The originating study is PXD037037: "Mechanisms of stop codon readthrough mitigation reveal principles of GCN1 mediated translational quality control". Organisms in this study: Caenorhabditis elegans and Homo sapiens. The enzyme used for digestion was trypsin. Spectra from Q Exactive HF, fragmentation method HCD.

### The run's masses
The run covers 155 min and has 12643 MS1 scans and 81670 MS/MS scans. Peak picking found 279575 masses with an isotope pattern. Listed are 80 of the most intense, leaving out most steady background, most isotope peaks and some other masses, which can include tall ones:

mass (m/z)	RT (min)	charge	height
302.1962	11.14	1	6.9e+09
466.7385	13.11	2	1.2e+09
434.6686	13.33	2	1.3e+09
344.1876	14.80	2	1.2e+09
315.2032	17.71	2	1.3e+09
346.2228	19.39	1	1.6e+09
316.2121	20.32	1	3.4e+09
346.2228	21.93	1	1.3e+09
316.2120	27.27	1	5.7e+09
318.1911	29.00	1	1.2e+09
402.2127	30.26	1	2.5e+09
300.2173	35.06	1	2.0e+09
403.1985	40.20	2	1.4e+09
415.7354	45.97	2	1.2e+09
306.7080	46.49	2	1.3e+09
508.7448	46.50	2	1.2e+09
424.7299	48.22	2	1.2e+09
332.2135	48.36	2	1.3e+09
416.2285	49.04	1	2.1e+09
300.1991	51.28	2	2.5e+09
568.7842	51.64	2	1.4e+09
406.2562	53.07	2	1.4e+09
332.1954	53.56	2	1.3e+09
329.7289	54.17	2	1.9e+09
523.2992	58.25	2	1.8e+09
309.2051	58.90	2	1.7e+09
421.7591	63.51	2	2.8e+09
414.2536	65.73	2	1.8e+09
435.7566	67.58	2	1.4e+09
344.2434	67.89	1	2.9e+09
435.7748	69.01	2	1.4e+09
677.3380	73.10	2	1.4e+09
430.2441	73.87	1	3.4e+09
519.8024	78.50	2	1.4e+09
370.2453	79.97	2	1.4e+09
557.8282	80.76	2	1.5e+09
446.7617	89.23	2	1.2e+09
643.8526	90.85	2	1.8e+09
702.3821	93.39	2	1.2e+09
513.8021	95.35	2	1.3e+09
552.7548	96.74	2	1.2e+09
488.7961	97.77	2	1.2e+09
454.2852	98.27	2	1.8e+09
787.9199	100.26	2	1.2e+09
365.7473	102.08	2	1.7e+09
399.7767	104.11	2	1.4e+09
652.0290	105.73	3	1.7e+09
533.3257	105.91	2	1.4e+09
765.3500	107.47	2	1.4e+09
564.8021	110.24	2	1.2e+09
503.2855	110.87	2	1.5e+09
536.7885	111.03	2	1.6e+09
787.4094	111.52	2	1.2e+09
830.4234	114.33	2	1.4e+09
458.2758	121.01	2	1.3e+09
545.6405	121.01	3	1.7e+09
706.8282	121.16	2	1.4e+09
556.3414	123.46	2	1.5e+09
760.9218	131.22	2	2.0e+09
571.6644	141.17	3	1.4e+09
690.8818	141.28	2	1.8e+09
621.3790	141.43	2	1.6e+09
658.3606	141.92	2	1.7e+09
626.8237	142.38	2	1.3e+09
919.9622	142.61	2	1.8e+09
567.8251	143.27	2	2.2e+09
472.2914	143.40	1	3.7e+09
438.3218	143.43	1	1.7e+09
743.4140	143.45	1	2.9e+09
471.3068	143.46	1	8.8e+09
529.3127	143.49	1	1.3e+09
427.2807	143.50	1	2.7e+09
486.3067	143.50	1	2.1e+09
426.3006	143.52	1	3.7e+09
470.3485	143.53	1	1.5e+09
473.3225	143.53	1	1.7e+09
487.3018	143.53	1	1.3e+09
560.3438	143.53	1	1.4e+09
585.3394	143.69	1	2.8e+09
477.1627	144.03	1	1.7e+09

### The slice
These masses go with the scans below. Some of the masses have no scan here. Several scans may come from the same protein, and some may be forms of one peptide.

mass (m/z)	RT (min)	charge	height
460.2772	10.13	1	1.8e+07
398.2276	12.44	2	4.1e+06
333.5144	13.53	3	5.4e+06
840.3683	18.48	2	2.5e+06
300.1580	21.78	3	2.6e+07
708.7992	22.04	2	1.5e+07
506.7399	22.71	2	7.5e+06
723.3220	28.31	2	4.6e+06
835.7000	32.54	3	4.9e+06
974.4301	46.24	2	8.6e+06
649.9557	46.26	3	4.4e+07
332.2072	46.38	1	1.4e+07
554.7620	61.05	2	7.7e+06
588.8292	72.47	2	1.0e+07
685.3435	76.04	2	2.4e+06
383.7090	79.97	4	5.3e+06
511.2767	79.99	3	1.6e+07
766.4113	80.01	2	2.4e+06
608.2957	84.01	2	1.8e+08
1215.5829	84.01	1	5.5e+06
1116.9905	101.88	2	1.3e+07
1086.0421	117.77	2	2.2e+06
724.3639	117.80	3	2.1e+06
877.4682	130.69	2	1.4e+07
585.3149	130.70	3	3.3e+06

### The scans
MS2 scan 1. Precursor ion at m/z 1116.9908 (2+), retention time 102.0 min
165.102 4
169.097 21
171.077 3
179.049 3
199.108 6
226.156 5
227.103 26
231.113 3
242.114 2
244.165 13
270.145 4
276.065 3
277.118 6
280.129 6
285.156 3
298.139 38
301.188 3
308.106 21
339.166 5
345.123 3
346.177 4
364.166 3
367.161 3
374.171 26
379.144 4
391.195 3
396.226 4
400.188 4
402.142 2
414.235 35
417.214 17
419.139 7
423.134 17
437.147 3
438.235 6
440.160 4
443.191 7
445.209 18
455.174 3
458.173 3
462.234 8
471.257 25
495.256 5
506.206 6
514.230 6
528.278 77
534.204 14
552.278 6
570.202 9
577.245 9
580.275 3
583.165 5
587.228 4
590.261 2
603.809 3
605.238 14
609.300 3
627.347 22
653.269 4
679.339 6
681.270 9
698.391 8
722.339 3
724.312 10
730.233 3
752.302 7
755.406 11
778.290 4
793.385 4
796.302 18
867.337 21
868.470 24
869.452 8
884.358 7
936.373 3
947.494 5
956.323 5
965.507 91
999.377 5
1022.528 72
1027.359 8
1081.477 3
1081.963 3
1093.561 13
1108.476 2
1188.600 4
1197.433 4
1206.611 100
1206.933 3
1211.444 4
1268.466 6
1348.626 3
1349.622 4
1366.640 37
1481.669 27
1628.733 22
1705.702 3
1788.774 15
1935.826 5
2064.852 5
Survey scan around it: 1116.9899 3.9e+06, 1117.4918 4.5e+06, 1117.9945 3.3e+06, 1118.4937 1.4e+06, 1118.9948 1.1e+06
Suggested sequence: APEFC(cam)FDC(cam)P(ox)AGPP(ox)GAVGGP(ox)GPK (leaning, 70%)
Peak annotations: 244.165: y2, 301.188: y3, 414.235: y4, 471.257: y5, 528.278: y6, 627.347: y7, 698.391: y8, 755.406: y9, 965.507: y11, 1022.528: y12, 1093.561: y13, 1206.611: y14, 603.809: y14^2+, 1366.640: y15, 1481.669: y16, 1628.733: y17, 1788.774: y18, 1935.826: y19, 1081.477: y21^2+, 169.097: b2, 298.139: b3, 445.209: b4, 605.238: b5, 752.302: b6, 867.337: b7, 1027.359: b8, 1211.444: b10, 1268.466: b11, 1705.702: b16, 226.156: y2-18, 396.226: y4-18, 1349.622: y15-17, 280.129: b3-18, 587.228: b5-18, 270.145: a3, 417.214: a4, 577.245: a5, 724.312: a6, 999.377: a8, 1108.476: precursor-17^2+, 171.077: int. P(ox)G, 199.108: int. PE-28, 227.103: int. PE, 242.114: int. P(ox)AG, 276.065: int. DC(cam), 277.118: int. EF, 285.156: int. GAVG, 308.106: int. FC(cam), 339.166: int. P(ox)AGP, 345.123: int. C(cam)P(ox)A, 374.171: int. PEF, 402.142: int. C(cam)P(ox)AG, 419.139: int. EFC(cam)-18, 423.134: int. C(cam)FD, 437.147: int. EFC(cam), 438.235: int. PP(ox)GAV, 455.174: int. FC(cam)F, 495.256: int. PP(ox)GAVG, 534.204: int. PEFC(cam), 570.202: int. FC(cam)FD, 583.165: int. C(cam)FDC(cam), 681.270: int. PEFC(cam)F, 796.302: int. PEFC(cam)FD

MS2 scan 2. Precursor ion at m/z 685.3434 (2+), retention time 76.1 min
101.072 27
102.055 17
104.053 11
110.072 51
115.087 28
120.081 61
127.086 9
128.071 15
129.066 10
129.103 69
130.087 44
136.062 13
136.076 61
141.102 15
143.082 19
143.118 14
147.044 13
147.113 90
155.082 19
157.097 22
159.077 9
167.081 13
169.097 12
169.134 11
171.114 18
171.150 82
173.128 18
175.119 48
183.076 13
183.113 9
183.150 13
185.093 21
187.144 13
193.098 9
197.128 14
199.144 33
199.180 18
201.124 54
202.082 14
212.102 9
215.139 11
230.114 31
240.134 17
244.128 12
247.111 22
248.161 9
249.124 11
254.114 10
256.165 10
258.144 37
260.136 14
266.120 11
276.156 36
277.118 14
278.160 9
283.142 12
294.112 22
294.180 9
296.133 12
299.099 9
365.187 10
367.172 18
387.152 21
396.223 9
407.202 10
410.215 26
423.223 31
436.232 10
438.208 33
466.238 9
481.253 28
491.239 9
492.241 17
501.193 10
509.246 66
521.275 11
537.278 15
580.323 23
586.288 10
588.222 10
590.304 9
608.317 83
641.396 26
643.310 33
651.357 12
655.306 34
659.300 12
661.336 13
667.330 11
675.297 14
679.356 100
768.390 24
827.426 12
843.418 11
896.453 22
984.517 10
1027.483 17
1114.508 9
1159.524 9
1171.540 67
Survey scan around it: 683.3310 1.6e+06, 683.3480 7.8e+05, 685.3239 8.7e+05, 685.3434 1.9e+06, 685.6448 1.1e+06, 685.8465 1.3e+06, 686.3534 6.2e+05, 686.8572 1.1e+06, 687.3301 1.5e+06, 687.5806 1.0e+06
Suggested sequence: VVGSMQLYSTER (confident, 99%)
Peak annotations: 175.119: y1, 492.241: y4, 655.306: y5, 768.390: y6, 896.453: y7, 1027.483: y8, 1171.540: y10, 199.144: b2, 256.165: b3, 171.150: a2, 101.072: immonium Q, 102.055: immonium E, 104.053: immonium M, 136.076: immonium Y

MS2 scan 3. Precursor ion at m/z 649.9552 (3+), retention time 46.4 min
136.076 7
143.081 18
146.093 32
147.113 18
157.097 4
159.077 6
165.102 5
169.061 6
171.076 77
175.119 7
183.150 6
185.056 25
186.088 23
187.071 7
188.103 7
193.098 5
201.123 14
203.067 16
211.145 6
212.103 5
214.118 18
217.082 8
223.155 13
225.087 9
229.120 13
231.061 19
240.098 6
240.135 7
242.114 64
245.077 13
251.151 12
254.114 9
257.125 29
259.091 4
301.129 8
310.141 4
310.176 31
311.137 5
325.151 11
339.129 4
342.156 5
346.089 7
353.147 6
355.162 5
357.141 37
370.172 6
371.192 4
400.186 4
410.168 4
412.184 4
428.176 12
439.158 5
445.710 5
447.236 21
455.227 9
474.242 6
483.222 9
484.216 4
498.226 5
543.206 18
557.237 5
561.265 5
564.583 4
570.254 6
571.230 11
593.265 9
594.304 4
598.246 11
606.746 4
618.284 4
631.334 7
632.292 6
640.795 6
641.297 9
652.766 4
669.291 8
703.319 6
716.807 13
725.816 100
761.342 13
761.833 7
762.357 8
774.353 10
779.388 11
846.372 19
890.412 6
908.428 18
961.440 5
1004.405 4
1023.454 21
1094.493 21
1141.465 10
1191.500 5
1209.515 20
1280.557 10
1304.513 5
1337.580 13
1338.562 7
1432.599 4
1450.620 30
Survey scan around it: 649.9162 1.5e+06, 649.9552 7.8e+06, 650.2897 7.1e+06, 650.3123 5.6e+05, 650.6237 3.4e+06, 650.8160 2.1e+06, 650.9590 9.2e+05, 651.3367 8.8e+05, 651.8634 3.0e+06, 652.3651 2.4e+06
Suggested sequence: AGQP(ox)GAP(ox)GADADEQGFHYK (fairly confident, 90%)
Peak annotations: 147.113: y1, 310.176: y2, 447.236: y3, 594.304: y4, 779.388: y6, 908.428: y7, 1023.454: y8, 1094.493: y9, 1209.515: y10, 1280.557: y11, 1337.580: y12, 669.291: y12^2+, 1450.620: y13, 725.816: y13^2+, 761.342: y14^2+, 846.372: y16^2+, 564.583: y16^3+, 257.125: b3, 370.172: b4, 498.226: b6, 762.357: y6-17, 890.412: y7-18, 445.710: y7-18^2+, 1191.500: y10-18, 716.807: y13-18^2+, 240.098: b3-17, 353.147: b4-17, 410.168: b5-17, 593.265: b7-18, 242.114: int. P(ox)GA, 342.156: int. GFH, 355.162: int. P(ox)GAP(ox), 357.141: int. P(ox)GAD, 412.184: int. P(ox)GAP(ox)G, 428.176: int. P(ox)GADA, 483.222: int. P(ox)GAP(ox)GA, 543.206: int. P(ox)GADAD, 136.076: immonium Y

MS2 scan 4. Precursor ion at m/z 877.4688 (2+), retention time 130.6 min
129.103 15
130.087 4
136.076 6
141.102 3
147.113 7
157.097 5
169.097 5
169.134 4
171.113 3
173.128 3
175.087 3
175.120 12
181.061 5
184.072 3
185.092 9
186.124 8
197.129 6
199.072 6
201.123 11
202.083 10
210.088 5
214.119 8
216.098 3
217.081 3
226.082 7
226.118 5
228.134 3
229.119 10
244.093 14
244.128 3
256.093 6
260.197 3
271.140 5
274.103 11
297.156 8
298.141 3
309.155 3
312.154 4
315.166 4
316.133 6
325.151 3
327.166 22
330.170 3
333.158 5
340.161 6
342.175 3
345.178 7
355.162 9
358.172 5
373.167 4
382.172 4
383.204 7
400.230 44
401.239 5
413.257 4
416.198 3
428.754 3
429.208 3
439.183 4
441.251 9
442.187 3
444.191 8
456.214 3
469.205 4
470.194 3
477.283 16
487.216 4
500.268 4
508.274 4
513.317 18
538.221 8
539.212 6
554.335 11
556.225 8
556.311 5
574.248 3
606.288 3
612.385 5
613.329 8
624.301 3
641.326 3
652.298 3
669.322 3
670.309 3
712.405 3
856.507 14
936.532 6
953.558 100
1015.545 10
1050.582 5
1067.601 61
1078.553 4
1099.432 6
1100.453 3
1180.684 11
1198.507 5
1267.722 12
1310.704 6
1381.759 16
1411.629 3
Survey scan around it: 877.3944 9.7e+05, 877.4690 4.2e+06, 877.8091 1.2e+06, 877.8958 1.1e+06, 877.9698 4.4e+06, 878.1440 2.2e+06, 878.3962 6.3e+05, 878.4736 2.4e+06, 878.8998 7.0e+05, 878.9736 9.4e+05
Suggested sequence: ESGVNSINPPFVLPQR (confident, 99%)
Peak annotations: 175.120: y1, 400.230: y3, 513.317: y4, 612.385: y5, 856.507: y7, 953.558: y8, 477.283: y8^2+, 1067.601: y9, 1180.684: y10, 1267.722: y11, 1381.759: y12, 217.081: b2, 274.103: b3, 373.167: b4, 487.216: b5, 574.248: b6, 383.204: y3-17, 936.532: y8-17, 1050.582: y9-17, 199.072: b2-18, 256.093: b3-18, 355.162: b4-18, 469.205: b5-18, 470.194: b5-17, 669.322: b7-18, 670.309: b7-17, 345.178: a4, 129.103: int. GV-28, 157.097: int. GV, 173.128: int. SI-28, 184.072: int. NS-18, 186.124: int. VN-28, 201.123: int. SI, 202.083: int. NS, 214.119: int. VN, 226.118: int. PQ, 228.134: int. IN, 244.128: int. SGV, 271.140: int. GVN, 297.156: int. NSI-18, 309.155: int. NPP, 315.166: int. NSI, 358.172: int. SGVN, 429.208: int. NSIN, 441.251: int. PPFV, 554.335: int. PPFVL

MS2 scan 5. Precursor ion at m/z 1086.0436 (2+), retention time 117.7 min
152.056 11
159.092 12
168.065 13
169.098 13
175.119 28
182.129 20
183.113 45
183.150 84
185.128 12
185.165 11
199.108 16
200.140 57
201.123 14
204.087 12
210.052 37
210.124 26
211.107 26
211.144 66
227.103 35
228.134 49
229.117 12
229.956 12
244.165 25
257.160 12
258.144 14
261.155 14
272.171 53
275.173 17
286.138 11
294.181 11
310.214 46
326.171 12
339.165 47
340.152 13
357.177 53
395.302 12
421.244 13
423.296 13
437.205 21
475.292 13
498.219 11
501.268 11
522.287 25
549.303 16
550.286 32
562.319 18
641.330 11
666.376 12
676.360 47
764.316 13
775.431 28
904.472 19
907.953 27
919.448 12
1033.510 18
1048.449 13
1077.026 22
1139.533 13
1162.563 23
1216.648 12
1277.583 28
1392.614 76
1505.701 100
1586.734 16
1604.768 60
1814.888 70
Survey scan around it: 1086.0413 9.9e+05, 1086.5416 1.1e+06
Suggested sequence: QVEPIVIDDEEEVNSSLQK (confident, 99%)
Peak annotations: 275.173: y2, 475.292: y4, 562.319: y5, 676.360: y6, 775.431: y7, 904.472: y8, 1033.510: y9, 1162.563: y10, 1277.583: y11, 1392.614: y12, 1505.701: y13, 1604.768: y14, 1814.888: y16, 907.953: y16^2+, 228.134: b2, 357.177: b3, 666.376: b6, 257.160: y2-18, 258.144: y2-17, 1586.734: y14-18, 210.124: b2-18, 211.107: b2-17, 339.165: b3-18, 340.152: b3-17, 437.205: b4-17, 549.303: b5-18, 550.286: b5-17, 200.140: a2, 1077.026: precursor-18^2+, 183.113: int. SL-18, 183.150: int. PI-28, 199.108: int. EP-28, 201.123: int. SL, 211.144: int. PI, 227.103: int. EP, 229.117: int. VE, 310.214: int. PIV, 326.171: int. VEP, 423.296: int. PIVI

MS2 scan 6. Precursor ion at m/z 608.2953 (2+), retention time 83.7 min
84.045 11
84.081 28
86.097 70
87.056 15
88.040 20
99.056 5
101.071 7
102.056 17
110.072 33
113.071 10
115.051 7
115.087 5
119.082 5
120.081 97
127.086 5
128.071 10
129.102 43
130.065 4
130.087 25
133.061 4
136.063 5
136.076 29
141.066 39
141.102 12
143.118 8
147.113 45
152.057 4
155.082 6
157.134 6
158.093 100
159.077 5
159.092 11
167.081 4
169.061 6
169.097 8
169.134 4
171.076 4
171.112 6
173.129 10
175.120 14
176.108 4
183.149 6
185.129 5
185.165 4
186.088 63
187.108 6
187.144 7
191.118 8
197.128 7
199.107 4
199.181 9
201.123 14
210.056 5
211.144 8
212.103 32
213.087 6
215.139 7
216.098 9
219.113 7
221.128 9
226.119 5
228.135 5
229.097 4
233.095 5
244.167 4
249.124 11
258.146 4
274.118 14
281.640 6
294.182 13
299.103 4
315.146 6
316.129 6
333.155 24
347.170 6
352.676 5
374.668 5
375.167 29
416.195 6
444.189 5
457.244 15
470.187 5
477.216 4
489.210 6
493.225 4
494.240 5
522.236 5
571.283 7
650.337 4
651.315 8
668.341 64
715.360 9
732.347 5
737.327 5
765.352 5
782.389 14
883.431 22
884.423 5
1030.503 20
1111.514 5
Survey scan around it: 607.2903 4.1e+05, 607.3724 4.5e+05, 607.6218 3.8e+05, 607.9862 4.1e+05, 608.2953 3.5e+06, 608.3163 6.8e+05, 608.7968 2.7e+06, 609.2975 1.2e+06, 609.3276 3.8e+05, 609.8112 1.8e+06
Suggested sequence: NAFTNPNYFK (confident, 99%)
Peak annotations: 147.113: y1, 294.182: y2, 457.244: y3, 571.283: y4, 668.341: y5, 782.389: y6, 883.431: y7, 1030.503: y8, 186.088: b2, 333.155: b3, 129.102: y1-18, 130.087: y1-17, 651.315: y5-17, 765.352: y6-17, 169.061: b2-17, 315.146: b3-18, 316.129: b3-17, 416.195: b4-18, 87.056: a1, 158.093: a2, 191.118: int. AF-28, 212.103: int. NP, 216.098: int. TN, 219.113: int. AF, 221.128: int. FT-28, 249.124: int. FT, 375.167: int. PNY, 489.210: int. NPNY, 522.236: int. PNYF, 84.081: immonium K-17, 120.081: immonium F, 136.076: immonium Y

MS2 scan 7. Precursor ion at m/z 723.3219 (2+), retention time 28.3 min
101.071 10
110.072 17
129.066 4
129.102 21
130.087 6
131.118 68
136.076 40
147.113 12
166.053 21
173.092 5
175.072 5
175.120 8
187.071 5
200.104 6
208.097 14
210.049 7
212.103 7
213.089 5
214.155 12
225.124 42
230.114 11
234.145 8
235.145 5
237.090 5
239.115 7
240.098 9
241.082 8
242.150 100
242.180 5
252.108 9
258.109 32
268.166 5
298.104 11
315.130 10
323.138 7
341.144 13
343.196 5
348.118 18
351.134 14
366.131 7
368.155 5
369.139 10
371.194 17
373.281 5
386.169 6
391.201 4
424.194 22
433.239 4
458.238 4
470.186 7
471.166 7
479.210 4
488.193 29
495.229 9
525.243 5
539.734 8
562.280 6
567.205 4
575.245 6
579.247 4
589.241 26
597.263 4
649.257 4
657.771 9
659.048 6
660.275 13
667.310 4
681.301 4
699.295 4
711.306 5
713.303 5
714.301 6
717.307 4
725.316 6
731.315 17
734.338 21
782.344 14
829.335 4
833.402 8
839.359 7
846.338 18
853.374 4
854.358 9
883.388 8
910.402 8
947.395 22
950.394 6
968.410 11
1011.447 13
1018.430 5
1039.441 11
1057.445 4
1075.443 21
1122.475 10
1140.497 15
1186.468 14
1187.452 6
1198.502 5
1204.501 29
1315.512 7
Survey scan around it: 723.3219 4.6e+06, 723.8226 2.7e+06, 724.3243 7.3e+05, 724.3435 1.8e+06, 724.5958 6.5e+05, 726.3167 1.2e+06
Suggested sequence: IQEGATDAATHNAM(ox) (confident, 99%)
Peak annotations: 166.053: y1, 237.090: y2, 351.134: y3, 488.193: y4, 589.241: y5, 660.275: y6, 731.315: y7, 846.338: y8, 947.395: y9, 1018.430: y10, 1075.443: y11, 1204.501: y12, 242.150: b2, 371.194: b3, 173.092: y2-64, 424.194: y4-64, 471.166: y4-17, 525.243: y5-64, 713.303: y7-18, 782.344: y8-64, 883.388: y9-64, 1011.447: y11-64, 1057.445: y11-18, 1140.497: y12-64, 1186.468: y12-18, 1187.452: y12-17, 1315.512: y13-17, 657.771: y13-18^2+, 225.124: b2-17, 214.155: a2, 343.196: a3, 129.066: int. GA, 187.071: int. EG, 212.103: int. GAT-18, 230.114: int. GAT, 239.115: int. TH, 240.098: int. QE-18, 252.108: int. HN, 258.109: int. QE, 315.130: int. QEG, 386.169: int. QEGA, 101.071: immonium Q, 110.072: immonium H

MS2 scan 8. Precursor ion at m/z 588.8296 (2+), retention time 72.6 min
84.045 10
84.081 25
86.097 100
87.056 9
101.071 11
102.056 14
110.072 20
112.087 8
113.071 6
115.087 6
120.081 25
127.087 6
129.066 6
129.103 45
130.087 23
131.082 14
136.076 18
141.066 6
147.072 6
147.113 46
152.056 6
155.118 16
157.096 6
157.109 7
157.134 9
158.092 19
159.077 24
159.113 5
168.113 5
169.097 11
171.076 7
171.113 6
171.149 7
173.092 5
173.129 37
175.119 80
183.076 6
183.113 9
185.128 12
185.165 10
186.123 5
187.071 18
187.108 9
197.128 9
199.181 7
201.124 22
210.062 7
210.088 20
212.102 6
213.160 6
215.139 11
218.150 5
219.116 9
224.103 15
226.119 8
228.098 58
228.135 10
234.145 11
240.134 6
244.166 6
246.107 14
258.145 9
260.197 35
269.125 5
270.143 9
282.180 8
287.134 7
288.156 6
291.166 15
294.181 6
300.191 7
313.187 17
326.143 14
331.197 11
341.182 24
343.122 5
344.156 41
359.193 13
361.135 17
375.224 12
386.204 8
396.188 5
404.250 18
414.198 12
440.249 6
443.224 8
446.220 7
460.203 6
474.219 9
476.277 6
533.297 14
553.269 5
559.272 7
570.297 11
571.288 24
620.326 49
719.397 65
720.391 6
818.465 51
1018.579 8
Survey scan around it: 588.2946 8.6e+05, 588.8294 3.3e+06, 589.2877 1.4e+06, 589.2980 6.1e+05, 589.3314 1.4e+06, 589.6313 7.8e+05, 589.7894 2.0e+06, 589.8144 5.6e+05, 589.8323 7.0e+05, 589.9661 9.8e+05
Suggested sequence: ASSIVVSGTDLK (confident, 99%)
Peak annotations: 147.113: y1, 260.197: y2, 375.224: y3, 476.277: y4, 533.297: y5, 620.326: y6, 719.397: y7, 818.465: y8, 1018.579: y10, 159.077: b2, 246.107: b3, 359.193: b4, 129.103: y1-18, 130.087: y1-17, 141.066: b2-18, 228.098: b3-18, 341.182: b4-18, 440.249: b5-18, 131.082: a2, 331.197: a4, 270.143: int. SSI-18, 282.180: int. SIV-18, 288.156: int. SSI, 300.191: int. SIV, 361.135: int. SGTD, 84.081: immonium K-17, 86.097: immonium L/I

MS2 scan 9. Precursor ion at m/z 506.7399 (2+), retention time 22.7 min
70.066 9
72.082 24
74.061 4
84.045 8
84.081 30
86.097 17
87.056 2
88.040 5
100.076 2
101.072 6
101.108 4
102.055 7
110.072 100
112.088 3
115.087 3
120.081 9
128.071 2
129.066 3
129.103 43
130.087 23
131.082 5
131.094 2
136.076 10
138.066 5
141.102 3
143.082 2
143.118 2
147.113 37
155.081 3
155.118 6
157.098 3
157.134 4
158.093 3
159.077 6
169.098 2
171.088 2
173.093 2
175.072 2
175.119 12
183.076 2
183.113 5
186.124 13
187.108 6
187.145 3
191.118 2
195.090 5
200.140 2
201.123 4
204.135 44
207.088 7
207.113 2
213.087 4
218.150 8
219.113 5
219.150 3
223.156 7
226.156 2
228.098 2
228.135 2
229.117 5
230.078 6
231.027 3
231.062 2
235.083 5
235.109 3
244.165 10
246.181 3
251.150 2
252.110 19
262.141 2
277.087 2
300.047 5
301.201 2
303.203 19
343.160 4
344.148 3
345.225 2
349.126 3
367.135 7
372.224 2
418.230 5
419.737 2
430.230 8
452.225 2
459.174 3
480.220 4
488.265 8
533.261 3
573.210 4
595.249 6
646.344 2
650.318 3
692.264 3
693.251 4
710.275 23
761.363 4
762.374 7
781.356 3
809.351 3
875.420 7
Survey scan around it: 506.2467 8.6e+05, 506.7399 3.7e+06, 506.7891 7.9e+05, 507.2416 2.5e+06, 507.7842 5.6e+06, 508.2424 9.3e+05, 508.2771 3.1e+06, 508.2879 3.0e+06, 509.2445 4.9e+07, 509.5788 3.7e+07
Suggested sequence: HNDLDDVGK (confident, 99%)
Peak annotations: 147.113: y1, 204.135: y2, 303.203: y3, 418.230: y4, 533.261: y5, 646.344: y6, 761.363: y7, 875.420: y8, 252.110: b2, 367.135: b3, 480.220: b4, 595.249: b5, 710.275: b6, 809.351: b7, 129.103: y1-18, 130.087: y1-17, 186.124: y2-18, 187.108: y2-17, 235.083: b2-17, 349.126: b3-18, 692.264: b6-18, 693.251: b6-17, 452.225: a4, 157.098: int. VG, 201.123: int. DL-28, 229.117: int. DL, 230.078: int. ND, 231.062: int. DD, 343.160: int. NDL, 344.148: int. DLD, 459.174: int. DLDD, 72.082: immonium V, 84.081: immonium K-17, 86.097: immonium L/I, 87.056: immonium N, 88.040: immonium D, 101.108: immonium K, 110.072: immonium H

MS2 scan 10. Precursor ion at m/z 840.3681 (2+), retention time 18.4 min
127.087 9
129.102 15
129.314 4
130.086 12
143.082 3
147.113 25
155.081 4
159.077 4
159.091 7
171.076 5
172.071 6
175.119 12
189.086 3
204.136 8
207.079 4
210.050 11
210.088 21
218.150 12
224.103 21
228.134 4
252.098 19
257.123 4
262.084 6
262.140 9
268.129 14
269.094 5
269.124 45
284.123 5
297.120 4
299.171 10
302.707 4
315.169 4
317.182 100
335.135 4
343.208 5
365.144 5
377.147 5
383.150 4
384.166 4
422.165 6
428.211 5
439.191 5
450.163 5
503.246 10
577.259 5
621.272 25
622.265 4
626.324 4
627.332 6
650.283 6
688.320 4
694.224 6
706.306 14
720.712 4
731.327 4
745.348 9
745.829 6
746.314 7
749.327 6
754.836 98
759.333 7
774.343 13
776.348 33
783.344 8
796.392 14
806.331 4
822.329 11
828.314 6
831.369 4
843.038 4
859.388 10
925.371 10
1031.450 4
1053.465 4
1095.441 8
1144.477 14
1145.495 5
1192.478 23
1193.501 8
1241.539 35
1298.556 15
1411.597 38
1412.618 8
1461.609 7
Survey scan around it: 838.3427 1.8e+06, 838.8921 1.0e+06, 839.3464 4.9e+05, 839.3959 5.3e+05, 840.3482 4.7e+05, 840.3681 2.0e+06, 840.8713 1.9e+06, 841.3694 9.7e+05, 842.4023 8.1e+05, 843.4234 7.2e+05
Suggested sequence: NGPP(ox)GPP(ox)GDNGGQGEP(ox)GK (fairly confident, 90%)
Peak annotations: 147.113: y1, 204.136: y2, 317.182: y3, 503.246: y5, 688.320: y7, 745.348: y8, 859.388: y9, 1031.450: y11, 1144.477: y12, 1241.539: y13, 621.272: y13^2+, 1298.556: y14, 1411.597: y15, 754.836: y16^2+, 783.344: y17^2+, 172.071: b2, 269.124: b3, 439.191: b5, 706.306: b8, 129.102: y1-18, 130.086: y1-17, 299.171: y3-18, 428.211: y4-18, 745.829: y16-18^2+, 746.314: y16-17^2+, 774.343: y17-18^2+, 252.098: b3-17, 365.144: b4-17, 422.165: b5-17, 831.369: precursor-18^2+, 127.087: int. GP-28, 143.082: int. P(ox)G-28, 155.081: int. GP, 171.076: int. P(ox)G, 268.129: int. GPP(ox)

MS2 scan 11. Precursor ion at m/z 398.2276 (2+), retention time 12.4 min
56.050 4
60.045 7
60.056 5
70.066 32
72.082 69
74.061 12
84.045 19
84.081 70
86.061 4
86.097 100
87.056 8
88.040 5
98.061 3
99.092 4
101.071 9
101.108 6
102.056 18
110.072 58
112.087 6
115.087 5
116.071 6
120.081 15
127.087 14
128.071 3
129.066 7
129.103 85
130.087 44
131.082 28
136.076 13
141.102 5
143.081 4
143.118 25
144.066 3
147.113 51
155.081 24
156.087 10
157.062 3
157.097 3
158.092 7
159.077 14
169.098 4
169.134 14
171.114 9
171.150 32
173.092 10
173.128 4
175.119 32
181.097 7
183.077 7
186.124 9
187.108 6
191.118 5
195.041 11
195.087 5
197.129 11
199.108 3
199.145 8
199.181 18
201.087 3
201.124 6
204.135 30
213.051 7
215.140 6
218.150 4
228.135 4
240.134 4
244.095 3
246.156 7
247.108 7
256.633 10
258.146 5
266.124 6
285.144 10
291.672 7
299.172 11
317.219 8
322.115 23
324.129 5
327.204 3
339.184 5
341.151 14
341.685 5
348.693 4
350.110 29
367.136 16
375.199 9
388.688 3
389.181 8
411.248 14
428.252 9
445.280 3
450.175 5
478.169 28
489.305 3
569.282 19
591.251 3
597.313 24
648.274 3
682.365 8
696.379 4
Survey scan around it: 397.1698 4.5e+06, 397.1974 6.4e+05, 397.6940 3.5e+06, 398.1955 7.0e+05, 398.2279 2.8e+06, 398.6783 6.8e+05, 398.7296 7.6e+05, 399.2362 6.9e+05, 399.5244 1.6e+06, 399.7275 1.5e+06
Suggested sequence: VVADHVR (doubtful, 35%) or LIGHAER (doubtful, 10%)
Another sequence also explains some of the peaks.
Peak annotations under the best match: 175.119: y1, 411.248: y3, 597.313: y5, 696.379: y6, 348.693: y6^2+, 199.145: b2, 158.092: y1-17, 171.150: a2, 72.082: immonium V, 88.040: immonium D, 110.072: immonium H, 112.087: immonium R-17

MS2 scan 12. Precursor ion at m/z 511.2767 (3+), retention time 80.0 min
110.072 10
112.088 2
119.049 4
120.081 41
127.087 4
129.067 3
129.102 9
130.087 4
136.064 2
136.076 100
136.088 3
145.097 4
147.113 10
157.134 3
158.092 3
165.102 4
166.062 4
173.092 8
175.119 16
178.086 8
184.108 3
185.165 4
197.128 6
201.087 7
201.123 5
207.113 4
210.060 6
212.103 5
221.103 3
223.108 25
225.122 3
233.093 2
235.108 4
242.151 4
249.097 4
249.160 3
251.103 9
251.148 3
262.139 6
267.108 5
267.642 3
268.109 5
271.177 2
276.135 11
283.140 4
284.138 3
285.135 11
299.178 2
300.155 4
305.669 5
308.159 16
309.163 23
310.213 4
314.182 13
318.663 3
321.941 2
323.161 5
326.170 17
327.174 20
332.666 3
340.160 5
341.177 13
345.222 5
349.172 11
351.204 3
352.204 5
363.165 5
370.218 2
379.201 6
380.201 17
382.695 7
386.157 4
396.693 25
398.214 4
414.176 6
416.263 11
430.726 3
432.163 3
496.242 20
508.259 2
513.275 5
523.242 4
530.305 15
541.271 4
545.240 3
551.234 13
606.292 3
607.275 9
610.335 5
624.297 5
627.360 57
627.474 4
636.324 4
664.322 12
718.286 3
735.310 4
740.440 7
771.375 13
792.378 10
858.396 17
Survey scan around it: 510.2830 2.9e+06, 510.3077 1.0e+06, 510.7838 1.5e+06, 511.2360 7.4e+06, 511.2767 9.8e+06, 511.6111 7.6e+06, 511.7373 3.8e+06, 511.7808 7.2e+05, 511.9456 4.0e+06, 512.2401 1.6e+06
Suggested sequence: FHEHLQLPNAGIR (confident, 99%)
Peak annotations: 175.119: y1, 345.222: y3, 416.263: y4, 530.305: y5, 627.360: y6, 314.182: y6^2+, 740.440: y7, 285.135: b2, 414.176: b3, 551.234: b4, 664.322: b5, 332.666: b5^2+, 792.378: b6, 396.693: b6^2+, 158.092: y1-17, 271.177: y2-17, 513.275: y5-17, 610.335: y6-17, 305.669: y6-17^2+, 523.242: a4, 636.324: a5, 242.151: int. AGI, 283.140: int. PNA, 340.160: int. PNAG, 110.072: immonium H, 112.088: immonium R-17, 120.081: immonium F

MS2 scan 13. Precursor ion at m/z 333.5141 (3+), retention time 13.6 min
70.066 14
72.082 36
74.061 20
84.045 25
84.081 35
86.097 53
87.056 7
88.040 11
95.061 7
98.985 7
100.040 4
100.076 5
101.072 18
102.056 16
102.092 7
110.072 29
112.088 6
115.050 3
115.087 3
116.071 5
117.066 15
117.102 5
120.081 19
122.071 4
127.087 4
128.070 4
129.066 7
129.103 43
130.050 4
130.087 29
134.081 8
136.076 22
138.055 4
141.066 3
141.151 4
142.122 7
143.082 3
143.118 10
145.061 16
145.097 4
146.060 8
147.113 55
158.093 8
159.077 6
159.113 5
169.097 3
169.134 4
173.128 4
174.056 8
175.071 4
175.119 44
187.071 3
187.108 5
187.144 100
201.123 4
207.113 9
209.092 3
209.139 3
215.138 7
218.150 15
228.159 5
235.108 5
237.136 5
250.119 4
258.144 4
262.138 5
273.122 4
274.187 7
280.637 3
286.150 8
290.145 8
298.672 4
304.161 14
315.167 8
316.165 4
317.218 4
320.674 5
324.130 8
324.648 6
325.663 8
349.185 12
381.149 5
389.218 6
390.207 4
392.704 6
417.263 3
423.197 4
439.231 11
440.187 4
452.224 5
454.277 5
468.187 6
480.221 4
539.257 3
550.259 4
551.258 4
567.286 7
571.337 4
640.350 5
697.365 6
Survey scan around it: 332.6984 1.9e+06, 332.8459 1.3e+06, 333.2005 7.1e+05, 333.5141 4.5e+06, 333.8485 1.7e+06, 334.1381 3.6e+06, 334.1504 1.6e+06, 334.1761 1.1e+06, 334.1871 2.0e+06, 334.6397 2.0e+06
Suggested sequence: TISGGEHVAK (confident, 99%)
Peak annotations: 147.113: y1, 74.061: y1^2+, 218.150: y2, 317.218: y3, 159.113: y3^2+, 454.277: y4, 640.350: y6, 320.674: y6^2+, 697.365: y7, 349.185: y7^2+, 392.704: y8^2+, 262.138: y8^3+, 215.138: b2, 129.103: y1-18, 130.087: y1-17, 201.123: y2-17, 187.144: a2, 258.144: int. ISG, 315.167: int. ISGG, 324.130: int. GEH, 381.149: int. GGEH, 423.197: int. GEHV, 72.082: immonium V, 84.045: immonium E-18, 84.081: immonium K-17, 86.097: immonium L/I, 102.056: immonium E, 110.072: immonium H

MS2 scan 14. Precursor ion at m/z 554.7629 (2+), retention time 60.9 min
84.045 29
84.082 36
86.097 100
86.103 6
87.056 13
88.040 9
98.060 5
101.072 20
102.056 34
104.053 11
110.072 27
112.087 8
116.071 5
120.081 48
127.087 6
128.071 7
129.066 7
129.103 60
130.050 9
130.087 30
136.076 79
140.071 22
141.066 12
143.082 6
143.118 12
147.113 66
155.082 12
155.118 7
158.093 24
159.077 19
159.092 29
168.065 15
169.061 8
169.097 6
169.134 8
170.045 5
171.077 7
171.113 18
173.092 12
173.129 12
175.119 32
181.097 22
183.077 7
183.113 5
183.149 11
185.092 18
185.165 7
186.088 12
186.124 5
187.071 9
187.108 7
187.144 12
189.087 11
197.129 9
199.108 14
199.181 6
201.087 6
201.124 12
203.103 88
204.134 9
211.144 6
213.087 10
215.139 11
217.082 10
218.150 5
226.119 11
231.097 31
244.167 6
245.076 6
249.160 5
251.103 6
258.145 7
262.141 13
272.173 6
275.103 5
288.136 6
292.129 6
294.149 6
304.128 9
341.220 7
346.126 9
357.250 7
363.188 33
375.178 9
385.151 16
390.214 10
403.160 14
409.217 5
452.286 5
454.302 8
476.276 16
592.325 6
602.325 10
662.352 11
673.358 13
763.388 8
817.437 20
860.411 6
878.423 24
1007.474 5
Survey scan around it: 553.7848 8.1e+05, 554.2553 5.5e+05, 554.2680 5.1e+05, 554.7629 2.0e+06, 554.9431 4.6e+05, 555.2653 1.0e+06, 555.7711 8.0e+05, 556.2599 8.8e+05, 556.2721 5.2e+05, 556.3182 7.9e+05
Suggested sequence: TEDTWITDK (confident, 99%)
Peak annotations: 147.113: y1, 262.141: y2, 363.188: y3, 476.276: y4, 662.352: y5, 763.388: y6, 878.423: y7, 1007.474: y8, 231.097: b2, 346.126: b3, 129.103: y1-18, 130.087: y1-17, 860.411: y7-18, 213.087: b2-18, 203.103: a2, 385.151: int. DTW-18, 403.160: int. DTW, 84.045: immonium E-18, 84.082: immonium K-17, 86.097: immonium L/I, 88.040: immonium D, 102.056: immonium E, 159.092: immonium W

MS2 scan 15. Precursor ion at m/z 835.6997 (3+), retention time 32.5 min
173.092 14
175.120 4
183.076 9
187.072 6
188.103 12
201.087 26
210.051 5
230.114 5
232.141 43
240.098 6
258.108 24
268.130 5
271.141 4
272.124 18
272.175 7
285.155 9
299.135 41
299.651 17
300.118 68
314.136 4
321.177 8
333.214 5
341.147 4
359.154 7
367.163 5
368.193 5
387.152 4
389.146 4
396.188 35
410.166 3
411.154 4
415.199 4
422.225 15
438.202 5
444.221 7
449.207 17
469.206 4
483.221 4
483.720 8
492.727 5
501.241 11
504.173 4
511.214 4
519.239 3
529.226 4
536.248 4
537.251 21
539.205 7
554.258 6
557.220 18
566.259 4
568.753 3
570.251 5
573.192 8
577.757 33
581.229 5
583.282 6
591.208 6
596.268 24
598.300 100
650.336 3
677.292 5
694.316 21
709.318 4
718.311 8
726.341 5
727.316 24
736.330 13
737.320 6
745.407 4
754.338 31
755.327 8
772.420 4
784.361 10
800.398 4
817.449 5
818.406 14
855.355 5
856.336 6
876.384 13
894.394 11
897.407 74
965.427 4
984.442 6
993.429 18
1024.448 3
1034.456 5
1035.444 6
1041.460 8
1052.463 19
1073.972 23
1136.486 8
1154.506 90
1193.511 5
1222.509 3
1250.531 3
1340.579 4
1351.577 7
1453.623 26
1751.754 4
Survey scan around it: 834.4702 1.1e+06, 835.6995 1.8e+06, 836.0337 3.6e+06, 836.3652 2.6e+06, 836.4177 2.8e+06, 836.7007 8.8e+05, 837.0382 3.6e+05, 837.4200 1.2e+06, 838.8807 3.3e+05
Suggested sequence: SAP(ox)SPP(ox)GQP(ox)GQP(ox)GEP(ox)GSP(ox)GEPGPDGR (leaning, 70%)
Peak annotations: 175.120: y1, 232.141: y2, 444.221: y4, 501.241: y5, 598.300: y6, 299.651: y6^2+, 784.361: y8, 897.407: y9, 449.207: y9^2+, 984.442: y10, 492.727: y10^2+, 1041.460: y11, 1154.506: y12, 577.757: y12^2+, 1340.579: y14, 1453.623: y15, 727.316: y15^2+, 1751.754: y18, 876.384: y18^2+, 1073.972: y22^2+, 272.124: b3, 359.154: b4, 754.338: b8, 1052.463: b11, 1351.577: b14, 709.318: y7-18, 483.720: y10-18^2+, 1024.448: y11-17, 1136.486: y12-18, 568.753: y12-18^2+, 718.311: y15-18^2+, 341.147: b4-18, 438.202: b5-18, 736.330: b8-18, 737.320: b8-17, 1034.456: b11-18, 1035.444: b11-17, 726.341: a8, 173.092: int. P(ox)S-28, 183.076: int. P(ox)S-18, 187.072: int. GE, 201.087: int. P(ox)S, 240.098: int. P(ox)GS-18, 258.108: int. P(ox)GS, 268.130: int. PP(ox)G, 299.135: int. P(ox)GQ, 300.118: int. P(ox)GE, 367.163: int. PGPD, 387.152: int. EP(ox)GS, 396.188: int. PP(ox)GQ, 469.206: int. P(ox)GQP(ox)G, 557.220: int. P(ox)GEP(ox)GS, 566.259: int. PP(ox)GQP(ox)G, 596.268: int. P(ox)SPP(ox)GQ

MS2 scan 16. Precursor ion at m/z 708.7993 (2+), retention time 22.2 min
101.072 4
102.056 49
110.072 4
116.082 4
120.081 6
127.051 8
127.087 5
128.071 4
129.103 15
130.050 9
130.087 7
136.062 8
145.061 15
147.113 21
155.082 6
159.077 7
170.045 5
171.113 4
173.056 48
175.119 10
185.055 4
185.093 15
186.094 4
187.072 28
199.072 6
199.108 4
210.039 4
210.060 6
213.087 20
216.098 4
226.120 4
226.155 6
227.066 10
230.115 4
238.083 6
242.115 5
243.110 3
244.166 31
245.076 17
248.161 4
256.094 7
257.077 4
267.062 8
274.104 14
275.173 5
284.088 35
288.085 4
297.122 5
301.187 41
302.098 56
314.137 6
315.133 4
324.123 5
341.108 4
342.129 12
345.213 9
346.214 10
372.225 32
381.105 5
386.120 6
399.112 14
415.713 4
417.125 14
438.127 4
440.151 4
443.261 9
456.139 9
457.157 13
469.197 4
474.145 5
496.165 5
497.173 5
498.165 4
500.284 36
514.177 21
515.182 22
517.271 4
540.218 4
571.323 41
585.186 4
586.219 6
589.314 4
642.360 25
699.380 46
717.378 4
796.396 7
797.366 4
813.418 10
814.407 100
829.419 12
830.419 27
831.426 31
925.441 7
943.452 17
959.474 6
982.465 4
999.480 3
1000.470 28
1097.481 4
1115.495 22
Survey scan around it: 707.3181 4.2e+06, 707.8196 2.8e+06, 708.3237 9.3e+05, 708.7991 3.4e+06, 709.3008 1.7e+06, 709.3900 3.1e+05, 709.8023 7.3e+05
Suggested sequence: DGEDGEN(deam)GAAGAAGPK (confident, 99%)
Peak annotations: 147.113: y1, 244.166: y2, 301.187: y3, 372.225: y4, 443.261: y5, 500.284: y6, 571.323: y7, 642.360: y8, 699.380: y9, 814.407: y10, 943.452: y11, 1000.470: y12, 1115.495: y13, 173.056: b2, 302.098: b3, 417.125: b4, 474.145: b5, 129.103: y1-18, 130.087: y1-17, 226.155: y2-18, 925.441: y11-18, 982.465: y12-18, 1097.481: y13-18, 284.088: b3-18, 399.112: b4-18, 456.139: b5-18, 145.061: a2, 274.104: a3, 127.087: int. GP-28, 155.082: int. GP, 159.077: int. GE-28, 187.072: int. GE, 226.120: int. AGP, 227.066: int. ED-18, 245.076: int. ED, 102.056: immonium E

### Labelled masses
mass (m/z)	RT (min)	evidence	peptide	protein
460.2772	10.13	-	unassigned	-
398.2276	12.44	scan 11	VVADHVR (only a guess)	aars-2, if the peptide is right
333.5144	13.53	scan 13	TISGGEHVAK	pro-1
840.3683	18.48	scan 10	NGPP(ox)GPP(ox)GDNGGQGEP(ox)GK	col-179
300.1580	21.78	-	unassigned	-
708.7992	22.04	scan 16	DGEDGEN(deam)GAAGAAGPK	col-179
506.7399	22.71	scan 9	HNDLDDVGK	aars-2 (or a close relative)
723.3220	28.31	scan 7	IQEGATDAATHNAM(ox)	chc-1
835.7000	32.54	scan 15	SAP(ox)SPP(ox)GQP(ox)GQP(ox)GEP(ox)GSP(ox)GEPGPDGR (uncertain)	col-179, if the peptide is right
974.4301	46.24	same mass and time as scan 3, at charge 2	AGQP(ox)GAP(ox)GADADEQGFHYK	col-179
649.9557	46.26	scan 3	AGQP(ox)GAP(ox)GADADEQGFHYK	col-179
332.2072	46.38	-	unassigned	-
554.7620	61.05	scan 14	TEDTWITDK	IgGFc-binding protein-like (G5EDT4)
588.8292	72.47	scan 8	ASSIVVSGTDLK	fah-1
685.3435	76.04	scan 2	VVGSMQLYSTER	chc-1
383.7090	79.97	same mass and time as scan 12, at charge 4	FHEHLQLPNAGIR	chc-1
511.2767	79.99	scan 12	FHEHLQLPNAGIR	chc-1
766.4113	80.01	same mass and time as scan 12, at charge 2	FHEHLQLPNAGIR	chc-1
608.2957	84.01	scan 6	NAFTNPNYFK	ucr-11
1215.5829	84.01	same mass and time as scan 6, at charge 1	NAFTNPNYFK	ucr-11
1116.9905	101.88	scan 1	APEFC(cam)FDC(cam)P(ox)AGPP(ox)GAVGGP(ox)GPK (uncertain)	col-179, if the peptide is right
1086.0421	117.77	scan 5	QVEPIVIDDEEEVNSSLQK	pro-1
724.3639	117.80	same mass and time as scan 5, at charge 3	QVEPIVIDDEEEVNSSLQK	pro-1
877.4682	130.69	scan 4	ESGVNSINPPFVLPQR	IgGFc-binding protein-like (G5EDT4)
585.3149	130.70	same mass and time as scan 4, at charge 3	ESGVNSINPPFVLPQR	IgGFc-binding protein-like (G5EDT4)

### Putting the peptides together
- Scans 2, 7 and 12: 3 peptides of Probable clathrin heavy chain 1 (chc-1, P34574). These scans cover residues 7-19, 175-186 and 868-881 of its 1681 residues.
- Scans 3, 10 and 16: 3 peptides of Nematode cuticle collagen N-terminal domain-containing protein (col-179, O17642). These scans cover residues 113-131 and 235-268 of its 283 residues. Scans 1 and 15 may belong here too.
- Scans 4 and 14: 2 peptides of IgGFc-binding protein-like (CELE_T01D3.6, G5EDT4). These scans cover residues 373-381 and 683-698 of its 927 residues.
- Scans 5 and 13: 2 peptides of Pre-rRNA-processing protein pro-1 (pro-1, Q22006). These scans cover residues 344-353 and 479-497 of its 529 residues.